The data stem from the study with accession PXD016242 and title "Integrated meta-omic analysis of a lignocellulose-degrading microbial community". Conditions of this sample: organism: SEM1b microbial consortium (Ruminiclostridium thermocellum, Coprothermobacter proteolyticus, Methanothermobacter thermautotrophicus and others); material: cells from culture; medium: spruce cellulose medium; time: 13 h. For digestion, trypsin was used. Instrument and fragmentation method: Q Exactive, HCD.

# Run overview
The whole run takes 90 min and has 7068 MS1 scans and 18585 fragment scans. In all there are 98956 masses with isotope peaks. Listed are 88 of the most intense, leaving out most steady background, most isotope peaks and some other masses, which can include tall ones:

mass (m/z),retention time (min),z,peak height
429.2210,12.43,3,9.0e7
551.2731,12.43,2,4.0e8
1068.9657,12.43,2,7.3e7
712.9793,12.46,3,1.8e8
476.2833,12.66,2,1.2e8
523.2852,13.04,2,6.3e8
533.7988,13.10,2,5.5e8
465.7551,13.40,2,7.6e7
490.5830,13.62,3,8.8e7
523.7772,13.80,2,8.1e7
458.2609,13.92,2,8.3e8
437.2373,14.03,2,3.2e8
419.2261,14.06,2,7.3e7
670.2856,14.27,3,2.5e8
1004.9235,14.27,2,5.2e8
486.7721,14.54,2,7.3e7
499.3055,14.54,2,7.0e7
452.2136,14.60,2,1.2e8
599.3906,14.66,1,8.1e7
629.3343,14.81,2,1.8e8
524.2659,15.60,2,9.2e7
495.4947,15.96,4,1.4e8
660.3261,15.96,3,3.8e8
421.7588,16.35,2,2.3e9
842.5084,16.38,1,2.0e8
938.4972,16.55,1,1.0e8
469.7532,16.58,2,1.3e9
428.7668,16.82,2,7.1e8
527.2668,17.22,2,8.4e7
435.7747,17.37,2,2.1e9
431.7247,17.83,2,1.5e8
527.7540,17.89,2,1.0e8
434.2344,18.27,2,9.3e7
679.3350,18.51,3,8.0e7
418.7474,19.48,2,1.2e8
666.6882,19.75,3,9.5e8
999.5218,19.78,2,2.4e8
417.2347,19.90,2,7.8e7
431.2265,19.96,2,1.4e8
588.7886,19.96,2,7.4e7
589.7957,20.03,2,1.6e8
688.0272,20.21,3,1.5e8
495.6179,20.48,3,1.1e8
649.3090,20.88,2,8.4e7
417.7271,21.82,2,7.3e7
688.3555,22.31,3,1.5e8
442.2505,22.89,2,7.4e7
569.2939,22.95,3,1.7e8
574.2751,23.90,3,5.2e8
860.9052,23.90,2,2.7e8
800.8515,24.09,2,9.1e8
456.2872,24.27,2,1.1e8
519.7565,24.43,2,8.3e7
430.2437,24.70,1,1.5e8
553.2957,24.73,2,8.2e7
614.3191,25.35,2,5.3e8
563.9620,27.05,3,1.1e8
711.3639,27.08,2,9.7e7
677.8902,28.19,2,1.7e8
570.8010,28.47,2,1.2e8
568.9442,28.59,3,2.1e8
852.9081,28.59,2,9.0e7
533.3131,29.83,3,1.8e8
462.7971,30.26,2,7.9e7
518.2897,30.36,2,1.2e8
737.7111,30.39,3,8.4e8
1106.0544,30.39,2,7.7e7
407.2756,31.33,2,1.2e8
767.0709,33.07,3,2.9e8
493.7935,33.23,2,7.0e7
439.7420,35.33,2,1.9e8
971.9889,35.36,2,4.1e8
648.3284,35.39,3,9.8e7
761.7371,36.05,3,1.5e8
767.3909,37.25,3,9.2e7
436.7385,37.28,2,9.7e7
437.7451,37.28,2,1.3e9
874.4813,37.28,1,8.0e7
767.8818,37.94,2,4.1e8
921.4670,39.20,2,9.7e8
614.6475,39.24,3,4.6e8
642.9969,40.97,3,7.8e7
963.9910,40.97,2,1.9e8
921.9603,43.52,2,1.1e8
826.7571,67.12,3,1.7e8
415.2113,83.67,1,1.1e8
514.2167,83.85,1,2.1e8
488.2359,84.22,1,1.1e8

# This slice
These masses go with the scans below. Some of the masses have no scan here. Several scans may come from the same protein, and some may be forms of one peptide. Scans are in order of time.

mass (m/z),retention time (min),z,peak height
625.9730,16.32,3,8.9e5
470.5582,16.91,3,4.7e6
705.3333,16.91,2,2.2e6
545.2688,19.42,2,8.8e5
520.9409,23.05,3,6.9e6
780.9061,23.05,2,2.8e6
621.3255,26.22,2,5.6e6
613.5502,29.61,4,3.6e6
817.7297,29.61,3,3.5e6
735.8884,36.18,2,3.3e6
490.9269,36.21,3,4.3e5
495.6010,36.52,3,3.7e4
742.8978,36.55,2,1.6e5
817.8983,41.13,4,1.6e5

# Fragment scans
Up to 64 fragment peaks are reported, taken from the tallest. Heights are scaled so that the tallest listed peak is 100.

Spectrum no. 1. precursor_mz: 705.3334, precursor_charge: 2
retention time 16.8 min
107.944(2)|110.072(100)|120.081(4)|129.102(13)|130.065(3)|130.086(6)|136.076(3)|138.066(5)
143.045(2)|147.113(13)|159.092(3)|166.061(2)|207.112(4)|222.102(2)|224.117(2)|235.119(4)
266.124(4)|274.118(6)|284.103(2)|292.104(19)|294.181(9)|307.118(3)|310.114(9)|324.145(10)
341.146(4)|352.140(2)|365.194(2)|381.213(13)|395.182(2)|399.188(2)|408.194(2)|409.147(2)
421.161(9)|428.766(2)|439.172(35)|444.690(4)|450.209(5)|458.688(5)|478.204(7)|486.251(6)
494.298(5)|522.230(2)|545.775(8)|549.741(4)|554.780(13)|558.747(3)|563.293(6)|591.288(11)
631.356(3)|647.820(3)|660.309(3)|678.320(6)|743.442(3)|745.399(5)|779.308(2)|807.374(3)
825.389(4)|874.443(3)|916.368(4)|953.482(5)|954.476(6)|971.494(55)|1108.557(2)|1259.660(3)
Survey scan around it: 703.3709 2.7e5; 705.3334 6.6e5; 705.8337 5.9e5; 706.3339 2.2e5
Leading candidate: DWHPENHLSFK
Match confidence: confident, 99%
Source protein: nicotinamidase (pncA, B5Y7K7, Coprothermobacter proteolyticus)
Annotated peaks:
- H immonium, 110.07
- F immonium, 120.08
- y1-H2O, 129.10
- y1-NH3, 130.09
- y1, 147.11
- W immonium, 159.09
- int(HP), 235.12
- a2, 274.12
- b2-H2O, 284.10
- y2, 294.18
- int(WH), 324.15
- int(PEN), 341.15
- int(NHL), 365.19
- y3, 381.21
- b3-H2O, 421.16
- b3, 439.17
- b7²⁺, 458.69
- int(HPEN), 478.20
- y8²⁺, 486.25
- y4, 494.30
- y9-H2O²⁺, 545.78
- b9-H2O²⁺, 549.74
- y9²⁺, 554.78
- b9²⁺, 558.75
- int(PENHL), 591.29
- y5, 631.36
- y10²⁺, 647.82
- int(PENHLS), 678.32
- y6, 745.40
- b6, 779.31
- y7, 874.44
- b7, 916.37
- y8-H2O, 953.48
- y8-NH3, 954.48
- y8, 971.49
- y9, 1108.56

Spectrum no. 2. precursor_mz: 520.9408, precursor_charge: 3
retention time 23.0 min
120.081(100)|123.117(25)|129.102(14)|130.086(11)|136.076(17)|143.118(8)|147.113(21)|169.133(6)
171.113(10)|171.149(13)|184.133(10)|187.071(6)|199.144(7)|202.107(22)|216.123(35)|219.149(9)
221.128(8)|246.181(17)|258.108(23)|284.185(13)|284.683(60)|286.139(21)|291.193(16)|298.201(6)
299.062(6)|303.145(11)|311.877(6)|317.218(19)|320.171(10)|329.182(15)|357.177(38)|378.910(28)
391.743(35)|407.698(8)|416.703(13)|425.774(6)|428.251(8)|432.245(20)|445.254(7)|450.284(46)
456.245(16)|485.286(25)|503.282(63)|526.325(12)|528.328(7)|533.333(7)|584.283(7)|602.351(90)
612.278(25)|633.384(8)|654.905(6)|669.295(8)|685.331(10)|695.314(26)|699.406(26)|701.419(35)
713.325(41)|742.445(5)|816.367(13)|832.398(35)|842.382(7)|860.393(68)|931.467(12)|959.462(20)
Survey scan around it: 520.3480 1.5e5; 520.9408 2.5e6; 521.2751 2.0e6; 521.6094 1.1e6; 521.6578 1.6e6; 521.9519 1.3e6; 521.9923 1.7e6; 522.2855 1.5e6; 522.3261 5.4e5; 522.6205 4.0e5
Leading candidate: YRYETFVVADAVK
Match confidence: confident, 99%
Source protein: nicotinamidase (pncA, B5Y7K7, Coprothermobacter proteolyticus)
Annotated peaks:
- F immonium, 120.08
- y1-H2O, 129.10
- y1-NH3, 130.09
- Y immonium, 136.08
- int(VA-CO), 143.12
- y1, 147.11
- int(VA), 171.11
- int(VV-CO), 171.15
- int(AD), 187.07
- int(VV), 199.14
- y2, 246.18
- int(ADA), 258.11
- int(VAD), 286.14
- b2-NH3, 303.15
- y3, 317.22
- b2, 320.17
- int(VADA), 357.18
- y4, 432.25
- y5, 503.28
- a4, 584.28
- y6, 602.35
- b4, 612.28
- a5, 685.33
- b5-H2O, 695.31
- y7, 701.42
- b5, 713.33
- a6, 832.40
- b6-H2O, 842.38
- b6, 860.39
- a7, 931.47
- b7, 959.46

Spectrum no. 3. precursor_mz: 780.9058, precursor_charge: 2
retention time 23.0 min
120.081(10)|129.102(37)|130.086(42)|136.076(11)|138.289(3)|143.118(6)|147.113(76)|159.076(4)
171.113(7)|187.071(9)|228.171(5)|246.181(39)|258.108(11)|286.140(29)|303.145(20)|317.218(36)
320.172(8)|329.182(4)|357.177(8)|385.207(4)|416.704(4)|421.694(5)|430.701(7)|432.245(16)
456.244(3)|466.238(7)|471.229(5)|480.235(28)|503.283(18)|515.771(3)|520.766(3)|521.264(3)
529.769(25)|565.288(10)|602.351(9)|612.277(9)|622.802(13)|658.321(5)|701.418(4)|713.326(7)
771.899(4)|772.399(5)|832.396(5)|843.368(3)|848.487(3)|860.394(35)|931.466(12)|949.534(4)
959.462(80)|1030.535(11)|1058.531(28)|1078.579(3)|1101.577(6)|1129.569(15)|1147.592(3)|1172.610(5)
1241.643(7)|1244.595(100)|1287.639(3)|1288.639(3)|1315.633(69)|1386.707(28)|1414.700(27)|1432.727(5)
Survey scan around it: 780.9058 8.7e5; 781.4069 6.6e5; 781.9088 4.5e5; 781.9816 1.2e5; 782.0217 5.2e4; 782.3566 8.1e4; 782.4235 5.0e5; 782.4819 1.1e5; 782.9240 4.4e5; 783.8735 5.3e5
Same neutral mass as scan 2, at another charge and at about the same time. Recurring here: scan 2's b7, y1, y2, y3, y4, y5, y6 and y7.
Leading candidate: YRYETFVVADAVK
Match confidence: confident, 99%
Source protein: nicotinamidase (pncA, B5Y7K7, Coprothermobacter proteolyticus)
Annotated peaks:
- F immonium, 120.08
- y1-H2O, 129.10
- y1-NH3, 130.09
- Y immonium, 136.08
- int(VA-CO), 143.12
- y1, 147.11
- int(AD-CO), 159.08
- int(VA), 171.11
- int(AD), 187.07
- y2-H2O, 228.17
- y2, 246.18
- int(ADA), 258.11
- int(VAD), 286.14
- b2-NH3, 303.15
- y3, 317.22
- b2, 320.17
- int(VADA), 357.18
- int(VVAD), 385.21
- b6-H2O²⁺, 421.69
- b6²⁺, 430.70
- y4, 432.25
- b7-H2O²⁺, 471.23
- b7²⁺, 480.24
- y5, 503.28
- b8-H2O²⁺, 520.77
- b8-H2O²⁺+i, 521.26
- b8²⁺, 529.77
- b9²⁺, 565.29
- y6, 602.35
- b4, 612.28
- b10²⁺, 622.80
- b11²⁺, 658.32
- y7, 701.42
- b5, 713.33
- p-H2O²⁺, 771.90
- p-NH3²⁺, 772.40
- a6, 832.40
- b6-NH3, 843.37
- y8, 848.49
- b6, 860.39
- a7, 931.47
- y9, 949.53
- b7, 959.46
- a8, 1030.54
- b8, 1058.53
- y10, 1078.58
- a9, 1101.58
- b9, 1129.57
- y11, 1241.64
- b10, 1244.60
- a11, 1287.64
- a11+i, 1288.64
- b11, 1315.63
- a12, 1386.71
- b12, 1414.70

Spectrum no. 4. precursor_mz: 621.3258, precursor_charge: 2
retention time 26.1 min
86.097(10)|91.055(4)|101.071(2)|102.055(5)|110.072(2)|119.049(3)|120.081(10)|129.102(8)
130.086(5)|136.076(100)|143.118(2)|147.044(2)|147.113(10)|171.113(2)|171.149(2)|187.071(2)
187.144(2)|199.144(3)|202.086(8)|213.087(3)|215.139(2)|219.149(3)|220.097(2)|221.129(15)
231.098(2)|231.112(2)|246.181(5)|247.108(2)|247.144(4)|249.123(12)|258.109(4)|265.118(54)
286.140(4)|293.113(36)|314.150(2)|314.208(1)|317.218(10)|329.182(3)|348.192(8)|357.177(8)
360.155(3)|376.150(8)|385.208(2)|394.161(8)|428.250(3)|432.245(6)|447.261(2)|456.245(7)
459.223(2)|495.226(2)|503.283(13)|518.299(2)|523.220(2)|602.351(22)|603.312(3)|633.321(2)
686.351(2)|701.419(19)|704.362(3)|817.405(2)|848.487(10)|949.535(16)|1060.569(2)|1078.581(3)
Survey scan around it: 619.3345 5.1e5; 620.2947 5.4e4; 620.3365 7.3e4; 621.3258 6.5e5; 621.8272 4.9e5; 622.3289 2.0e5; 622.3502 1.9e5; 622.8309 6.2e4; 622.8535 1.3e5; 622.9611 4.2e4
Against scan 3, the neutral mass is about 319.16 Da lighter. The peaks in common include scan 3's y3, y4, y5, y6, y7, y8, y9 and y10. Moved by the same mass: scan 3's b4 to 293.11 (b2 here), b5 to 394.16 (b3 here).
Leading candidate: YETFVVADAVK
Match confidence: confident, 99%
Source protein: nicotinamidase (pncA, B5Y7K7, Coprothermobacter proteolyticus)
Annotated peaks:
- E immonium, 102.06
- F immonium, 120.08
- y1-H2O, 129.10
- y1-NH3, 130.09
- Y immonium, 136.08
- int(VA-CO), 143.12
- y1, 147.11
- int(VA), 171.11
- int(VV-CO), 171.15
- int(AD), 187.07
- int(VV), 199.14
- int(ET-H2O), 213.09
- int(FV-CO), 219.15
- int(TF-CO), 221.13
- int(ET), 231.10
- int(TF-H2O), 231.11
- y2, 246.18
- int(FV), 247.14
- int(TF), 249.12
- int(ADA), 258.11
- a2, 265.12
- int(VAD), 286.14
- b2, 293.11
- y3, 317.22
- int(TFV), 348.19
- int(VADA), 357.18
- b3-H2O, 376.15
- int(VVAD), 385.21
- b3, 394.16
- y4, 432.25
- int(TFVV), 447.26
- y5, 503.28
- b4-H2O, 523.22
- y6, 602.35
- y7, 701.42
- y8, 848.49
- y9, 949.54
- y10-H2O, 1060.57
- y10, 1078.58

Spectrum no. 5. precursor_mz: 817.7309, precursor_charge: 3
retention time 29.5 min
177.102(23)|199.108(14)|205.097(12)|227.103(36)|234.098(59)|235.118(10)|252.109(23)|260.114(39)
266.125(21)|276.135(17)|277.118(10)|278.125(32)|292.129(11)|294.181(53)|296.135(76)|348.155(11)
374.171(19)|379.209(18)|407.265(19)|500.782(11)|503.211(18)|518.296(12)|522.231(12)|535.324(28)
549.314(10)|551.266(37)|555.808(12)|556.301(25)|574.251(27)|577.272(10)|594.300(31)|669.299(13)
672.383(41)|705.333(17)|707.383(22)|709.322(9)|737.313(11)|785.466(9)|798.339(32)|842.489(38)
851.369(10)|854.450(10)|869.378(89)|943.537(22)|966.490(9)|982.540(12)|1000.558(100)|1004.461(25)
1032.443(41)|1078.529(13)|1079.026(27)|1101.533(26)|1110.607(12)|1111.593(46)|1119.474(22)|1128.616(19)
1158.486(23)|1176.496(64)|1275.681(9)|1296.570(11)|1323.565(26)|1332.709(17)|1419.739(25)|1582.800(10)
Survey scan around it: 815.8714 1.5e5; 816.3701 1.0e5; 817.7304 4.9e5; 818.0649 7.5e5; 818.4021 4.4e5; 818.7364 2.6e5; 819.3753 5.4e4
Leading candidate: GTHPEFEAYSGFQGTGLHQIFK
Match confidence: confident, 99%
Source protein: nicotinamidase (pncA, B5Y7K7, Coprothermobacter proteolyticus)
Annotated peaks:
- int(GF-CO), 177.10
- int(PE-CO), 199.11
- int(GF), 205.10
- int(PE), 227.10
- int(HP), 235.12
- int(HQ), 266.13
- int(FQ), 276.14
- int(EF), 277.12
- b3-H2O, 278.13
- int(SGF), 292.13
- y2, 294.18
- b3, 296.14
- int(FEA), 348.16
- int(PEF), 374.17
- int(LHQ), 379.21
- y3, 407.27
- y9²⁺, 500.78
- int(PEFE), 503.21
- y4-NH3, 518.30
- b5, 522.23
- y4, 535.32
- y10-H2O²⁺, 555.81
- y10-NH3²⁺, 556.30
- int(PEFEA), 574.25
- b6, 669.30
- y5, 672.38
- int(PEFEAY), 737.31
- y6, 785.47
- b7, 798.34
- y7, 842.49
- b8-H2O, 851.37
- b8, 869.38
- y8, 943.54
- y9-H2O, 982.54
- y9, 1000.56
- b9, 1032.44
- y19²⁺, 1078.53
- y19²⁺+i, 1079.03
- y10-H2O, 1110.61
- y10-NH3, 1111.59
- b10, 1119.47
- y10, 1128.62
- b11-H2O, 1158.49
- b11, 1176.50
- y11, 1275.68
- b12, 1323.57
- y12, 1332.71
- y13, 1419.74
- y14, 1582.80

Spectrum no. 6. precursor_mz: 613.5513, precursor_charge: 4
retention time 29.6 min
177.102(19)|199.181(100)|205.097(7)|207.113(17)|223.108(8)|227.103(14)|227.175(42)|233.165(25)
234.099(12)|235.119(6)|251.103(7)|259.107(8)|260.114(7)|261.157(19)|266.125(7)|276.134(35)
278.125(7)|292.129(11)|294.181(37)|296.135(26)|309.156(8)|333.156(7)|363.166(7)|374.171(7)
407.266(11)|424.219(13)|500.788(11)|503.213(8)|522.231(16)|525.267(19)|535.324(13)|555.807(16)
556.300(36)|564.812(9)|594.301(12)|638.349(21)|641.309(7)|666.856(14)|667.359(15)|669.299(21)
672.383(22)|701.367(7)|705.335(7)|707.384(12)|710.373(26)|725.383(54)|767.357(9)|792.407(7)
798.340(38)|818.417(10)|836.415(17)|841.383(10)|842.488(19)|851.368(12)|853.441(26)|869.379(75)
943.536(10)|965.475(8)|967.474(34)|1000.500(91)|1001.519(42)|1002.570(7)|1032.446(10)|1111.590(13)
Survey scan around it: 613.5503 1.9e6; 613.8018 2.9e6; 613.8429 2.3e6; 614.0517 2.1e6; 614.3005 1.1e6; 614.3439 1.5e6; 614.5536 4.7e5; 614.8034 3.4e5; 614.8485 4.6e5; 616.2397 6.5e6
Same neutral mass as scan 5, in a different charge state and at about the same time. Recurring here: scan 5's b9, y2, y3, y4, y5, y7, y8 and y9²⁺.
Leading candidate: GTHPEFEAYSGFQGTGLHQIFK
Match confidence: confident, 99%
Source protein: nicotinamidase (pncA, B5Y7K7, Coprothermobacter proteolyticus)
Annotated peaks:
- b3-H2O, 278.13
- int(SGF), 292.13
- y2, 294.18
- b3, 296.14
- int(GFQ), 333.16
- int(PEF), 374.17
- y3, 407.27
- y9²⁺, 500.79
- int(PEFE), 503.21
- b5, 522.23
- y4, 535.32
- y10-H2O²⁺, 555.81
- y10-NH3²⁺, 556.30
- y10²⁺, 564.81
- y11²⁺, 638.35
- y12²⁺, 666.86
- y12²⁺+i, 667.36
- b6, 669.30
- y5, 672.38
- y13-H2O²⁺, 701.37
- y13²⁺, 710.37
- b7, 798.34
- y15-H2O²⁺, 818.42
- a8, 841.38
- y7, 842.49
- b8-H2O, 851.37
- b8, 869.38
- y8, 943.54
- y17²⁺, 965.48
- b9, 1032.45
- y10-NH3, 1111.59

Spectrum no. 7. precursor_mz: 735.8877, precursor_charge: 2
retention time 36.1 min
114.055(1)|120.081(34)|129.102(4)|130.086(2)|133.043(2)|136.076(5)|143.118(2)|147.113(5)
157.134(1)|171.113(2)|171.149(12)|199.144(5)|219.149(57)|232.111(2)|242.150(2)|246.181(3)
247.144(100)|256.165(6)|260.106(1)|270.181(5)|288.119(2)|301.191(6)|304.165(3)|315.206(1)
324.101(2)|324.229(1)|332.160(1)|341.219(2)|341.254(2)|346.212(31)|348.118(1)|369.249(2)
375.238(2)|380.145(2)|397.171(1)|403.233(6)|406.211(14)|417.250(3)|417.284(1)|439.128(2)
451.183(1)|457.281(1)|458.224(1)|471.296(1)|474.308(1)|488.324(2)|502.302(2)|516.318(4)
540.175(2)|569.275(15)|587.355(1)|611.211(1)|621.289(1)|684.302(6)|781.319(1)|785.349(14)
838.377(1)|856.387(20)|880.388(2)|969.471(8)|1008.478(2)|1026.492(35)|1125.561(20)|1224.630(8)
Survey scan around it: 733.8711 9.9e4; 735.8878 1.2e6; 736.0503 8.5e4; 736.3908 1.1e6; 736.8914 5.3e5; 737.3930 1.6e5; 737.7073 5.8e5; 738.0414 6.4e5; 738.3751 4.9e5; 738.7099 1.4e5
Leading candidate: VFVVGLATDYC[+57.0215]VK
Match confidence: confident, 99%
Source protein: nicotinamidase (pncA, B5Y7K7, Coprothermobacter proteolyticus)
Annotated peaks:
- F immonium, 120.08
- y1-H2O, 129.10
- y1-NH3, 130.09
- C(cam) immonium, 133.04
- Y immonium, 136.08
- int(GL-CO), 143.12
- y1, 147.11
- int(GL), 171.11
- int(VV-CO), 171.15
- int(VV), 199.14
- a2, 219.15
- int(C[+57.0215]V-CO), 232.11
- int(GLA), 242.15
- y2, 246.18
- b2, 247.14
- int(VVG), 256.17
- int(C[+57.0215]V), 260.11
- int(VGL), 270.18
- int(ATD), 288.12
- int(YC[+57.0215]), 324.10
- int(VGLA), 341.22
- b3, 346.21
- int(VVGL), 369.25
- int(TDY), 380.15
- int(FVVG), 403.23
- y3, 406.21
- int(DYC[+57.0215]), 439.13
- int(ATDY), 451.18
- a5, 474.31
- b5, 502.30
- int(TDYC[+57.0215]), 540.18
- y4, 569.28
- y5, 684.30
- y6, 785.35
- y7-H2O, 838.38
- y7, 856.39
- y8, 969.47
- y9-H2O, 1008.48
- y9, 1026.49
- y10, 1125.56
- y11, 1224.63

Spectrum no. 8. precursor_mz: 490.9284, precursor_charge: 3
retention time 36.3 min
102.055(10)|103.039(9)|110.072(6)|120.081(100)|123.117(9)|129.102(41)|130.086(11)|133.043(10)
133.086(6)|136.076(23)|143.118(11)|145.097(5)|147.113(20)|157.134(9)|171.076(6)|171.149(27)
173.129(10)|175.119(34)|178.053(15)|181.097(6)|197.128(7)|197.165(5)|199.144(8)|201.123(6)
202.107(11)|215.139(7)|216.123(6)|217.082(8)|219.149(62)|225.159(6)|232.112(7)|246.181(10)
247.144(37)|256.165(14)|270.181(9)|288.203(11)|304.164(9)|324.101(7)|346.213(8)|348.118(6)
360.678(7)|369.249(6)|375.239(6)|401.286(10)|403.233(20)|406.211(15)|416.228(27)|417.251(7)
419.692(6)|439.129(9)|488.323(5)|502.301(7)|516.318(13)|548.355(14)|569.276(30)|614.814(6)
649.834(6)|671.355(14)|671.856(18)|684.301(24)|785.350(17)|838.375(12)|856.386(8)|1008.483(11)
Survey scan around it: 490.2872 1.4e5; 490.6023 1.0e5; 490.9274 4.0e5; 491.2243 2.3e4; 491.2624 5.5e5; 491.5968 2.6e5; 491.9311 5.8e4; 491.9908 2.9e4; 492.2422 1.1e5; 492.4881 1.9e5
Same neutral mass as scan 7, in a different charge state and at about the same time. Recurring here: scan 7's b5, y1, y2, y3, y4, y5, y6 and y7.
Leading candidate: VFVVGLATDYC[+57.0215]VK
Match confidence: confident, 99%
Source protein: nicotinamidase (pncA, B5Y7K7, Coprothermobacter proteolyticus)
Annotated peaks:
- F immonium, 120.08
- y1-H2O, 129.10
- y1-NH3, 130.09
- C(cam) immonium, 133.04
- Y immonium, 136.08
- y1, 147.11
- int(VV-CO), 171.15
- int(VV), 199.14
- int(TD), 217.08
- a2, 219.15
- y2, 246.18
- b2, 247.14
- int(VVG), 256.17
- int(VGL), 270.18
- int(YC[+57.0215]), 324.10
- b3, 346.21
- int(VVGL), 369.25
- int(FVVG), 403.23
- y3, 406.21
- y7-H2O²⁺, 419.69
- int(DYC[+57.0215]), 439.13
- b5, 502.30
- y4, 569.28
- y5, 684.30
- y6, 785.35
- y7-H2O, 838.38
- y7, 856.39
- y9-H2O, 1008.48

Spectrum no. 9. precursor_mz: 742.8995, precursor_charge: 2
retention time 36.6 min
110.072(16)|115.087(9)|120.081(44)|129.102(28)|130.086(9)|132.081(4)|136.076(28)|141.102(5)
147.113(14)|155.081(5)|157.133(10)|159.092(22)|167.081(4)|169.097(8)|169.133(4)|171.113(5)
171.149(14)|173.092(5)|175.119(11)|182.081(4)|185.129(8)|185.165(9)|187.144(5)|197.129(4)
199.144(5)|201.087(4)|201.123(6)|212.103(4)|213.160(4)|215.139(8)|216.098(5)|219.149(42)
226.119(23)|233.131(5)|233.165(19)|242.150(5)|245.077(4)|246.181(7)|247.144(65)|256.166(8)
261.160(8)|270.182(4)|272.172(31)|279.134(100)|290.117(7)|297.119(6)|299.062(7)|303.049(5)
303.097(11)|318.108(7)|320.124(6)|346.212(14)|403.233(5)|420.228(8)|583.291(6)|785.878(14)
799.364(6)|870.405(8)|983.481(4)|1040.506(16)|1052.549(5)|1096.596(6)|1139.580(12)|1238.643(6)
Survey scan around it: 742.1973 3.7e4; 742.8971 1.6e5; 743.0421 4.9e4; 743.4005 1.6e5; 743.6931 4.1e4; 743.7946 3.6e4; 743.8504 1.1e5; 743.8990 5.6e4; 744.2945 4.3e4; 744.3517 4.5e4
Compared with scan 8, the neutral mass is about 14.02 Da heavier. Shared peaks include that scan's b2, b3, y1 and y2. Shifted by that mass: that scan's y3 to 420.23, y4 to 583.29, y6 to 799.36, y7 to 870.41.
Leading candidate: VFVVGLATDYC[+71.0371]VK
Match confidence: probable, 90%
Source protein: nicotinamidase (pncA, B5Y7K7, Coprothermobacter proteolyticus)
Annotated peaks:
- F immonium, 120.08
- y1-H2O, 129.10
- y1-NH3, 130.09
- Y immonium, 136.08
- y1, 147.11
- a2, 219.15
- int(GLA), 242.15
- y2, 246.18
- b2, 247.14
- int(VVG), 256.17
- int(VGL), 270.18
- b3, 346.21
- int(FVVG), 403.23
- y3, 420.23
- y4, 583.29
- y6, 799.36
- y7, 870.41
- y8, 983.48
- y9, 1040.51
- y10, 1139.58
- y11, 1238.64

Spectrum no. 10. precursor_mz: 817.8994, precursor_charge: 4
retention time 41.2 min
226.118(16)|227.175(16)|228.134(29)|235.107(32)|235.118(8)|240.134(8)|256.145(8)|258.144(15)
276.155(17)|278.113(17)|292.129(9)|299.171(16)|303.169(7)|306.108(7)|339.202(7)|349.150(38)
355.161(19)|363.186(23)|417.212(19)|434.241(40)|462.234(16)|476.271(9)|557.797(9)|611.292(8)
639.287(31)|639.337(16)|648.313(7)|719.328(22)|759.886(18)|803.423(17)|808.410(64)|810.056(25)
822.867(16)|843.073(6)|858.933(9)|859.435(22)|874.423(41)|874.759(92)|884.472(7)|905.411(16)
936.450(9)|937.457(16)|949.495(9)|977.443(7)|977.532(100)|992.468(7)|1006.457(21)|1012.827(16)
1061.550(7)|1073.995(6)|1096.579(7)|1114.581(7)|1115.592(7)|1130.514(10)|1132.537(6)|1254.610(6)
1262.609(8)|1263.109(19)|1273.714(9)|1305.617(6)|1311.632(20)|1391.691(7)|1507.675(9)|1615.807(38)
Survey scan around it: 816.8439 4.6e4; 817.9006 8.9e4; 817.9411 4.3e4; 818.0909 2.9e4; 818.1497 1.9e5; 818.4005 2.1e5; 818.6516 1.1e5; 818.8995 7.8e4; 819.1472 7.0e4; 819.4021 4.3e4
Leading candidate: AYGGIWPPHC[+57.0215]VQWTPGAEFHPQLYLSEK
Match confidence: confident, 99%
Source protein: nicotinamidase (pncA, B5Y7K7, Coprothermobacter proteolyticus)
Annotated peaks:
- int(PQ), 226.12
- int(VQ), 228.13
- b2, 235.11
- int(PH), 235.12
- y2-H2O, 258.14
- y2, 276.16
- int(YGG), 278.11
- b3, 292.13
- int(PQL), 339.20
- b4, 349.15
- int(PGAE), 355.16
- y3, 363.19
- a5, 434.24
- b5, 462.23
- y4, 476.27
- y9²⁺, 557.80
- int(PGAEFH), 639.29
- y5, 639.34
- b6, 648.31
- int(PPHC[+57.0215]VQ), 719.33
- y13²⁺, 759.89
- y14²⁺, 808.41
- y15²⁺, 858.93
- y22³⁺, 874.42
- y22³⁺+i, 874.76
- y23³⁺, 936.45
- y8, 977.53
- y9-H2O, 1096.58
- y9, 1114.58
- y9+i, 1115.59
- y21²⁺, 1262.61
- y21²⁺+i, 1263.11
- y14, 1615.81

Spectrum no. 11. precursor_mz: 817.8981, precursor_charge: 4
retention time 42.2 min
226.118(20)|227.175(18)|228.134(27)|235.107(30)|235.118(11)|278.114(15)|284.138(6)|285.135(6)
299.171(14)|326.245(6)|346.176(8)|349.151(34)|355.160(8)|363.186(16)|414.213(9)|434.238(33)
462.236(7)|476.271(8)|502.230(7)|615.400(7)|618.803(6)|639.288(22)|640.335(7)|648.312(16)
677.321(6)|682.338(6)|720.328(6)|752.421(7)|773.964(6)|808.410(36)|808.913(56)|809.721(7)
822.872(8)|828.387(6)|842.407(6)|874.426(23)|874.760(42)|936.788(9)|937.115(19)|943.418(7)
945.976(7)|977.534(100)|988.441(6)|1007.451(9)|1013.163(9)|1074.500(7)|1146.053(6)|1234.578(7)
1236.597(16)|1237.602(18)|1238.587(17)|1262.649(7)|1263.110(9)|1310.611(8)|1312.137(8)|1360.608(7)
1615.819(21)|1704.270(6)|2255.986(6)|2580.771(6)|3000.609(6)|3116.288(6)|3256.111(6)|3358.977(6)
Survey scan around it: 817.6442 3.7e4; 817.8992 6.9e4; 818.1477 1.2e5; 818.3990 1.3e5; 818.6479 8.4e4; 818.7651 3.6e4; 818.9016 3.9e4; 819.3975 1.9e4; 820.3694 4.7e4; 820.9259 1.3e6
The same precursor as scan 10. Recurring here: that scan's b5, b6, y3, y4, y8, y14, y14²⁺ and y22³⁺.
Leading candidate: AYGGIWPPHC[+57.0215]VQWTPGAEFHPQLYLSEK
Match confidence: probable, 90%
Source protein: nicotinamidase (pncA, B5Y7K7, Coprothermobacter proteolyticus)
Annotated peaks:
- int(PGA), 226.12
- int(GGI), 228.13
- b2, 235.11
- int(YGG), 278.11
- b4, 349.15
- int(PGAE), 355.16
- y3, 363.19
- int(VQW), 414.21
- a5, 434.24
- b5, 462.24
- y4, 476.27
- int(PGAEF), 502.23
- int(PGAEFH), 639.29
- b6, 648.31
- y6, 752.42
- y14²⁺, 808.41
- y14²⁺+i, 808.91
- y20³⁺, 809.72
- b8, 842.41
- y22³⁺, 874.43
- y22³⁺+i, 874.76
- y8, 977.53
- b11, 1238.59
- y14, 1615.82

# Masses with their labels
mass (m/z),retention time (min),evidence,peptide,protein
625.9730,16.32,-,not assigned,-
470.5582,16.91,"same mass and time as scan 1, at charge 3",DWHPENHLSFK,pncA
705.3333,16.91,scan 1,DWHPENHLSFK,pncA
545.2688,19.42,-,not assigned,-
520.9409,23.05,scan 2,YRYETFVVADAVK,pncA
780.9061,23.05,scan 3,YRYETFVVADAVK,pncA
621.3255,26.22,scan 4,YETFVVADAVK,pncA
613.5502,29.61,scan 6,GTHPEFEAYSGFQGTGLHQIFK,pncA
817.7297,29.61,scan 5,GTHPEFEAYSGFQGTGLHQIFK,pncA
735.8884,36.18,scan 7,VFVVGLATDYC[+57.0215]VK,pncA
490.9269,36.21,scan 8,VFVVGLATDYC[+57.0215]VK,pncA
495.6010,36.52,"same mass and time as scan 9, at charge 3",VFVVGLATDYC[+71.0371]VK,pncA
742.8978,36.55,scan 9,VFVVGLATDYC[+71.0371]VK,pncA
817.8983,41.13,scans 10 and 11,AYGGIWPPHC[+57.0215]VQWTPGAEFHPQLYLSEK,pncA

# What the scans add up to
- Scans 1, 2, 3, 4, 5, 6, 7, 8, 9, 10 and 11: 6 peptides of nicotinamidase (pncA, B5Y7K7, Coprothermobacter proteolyticus). These scans cover residues 56-94, 101-122, 129-141 and 150-162 of its 193 residues.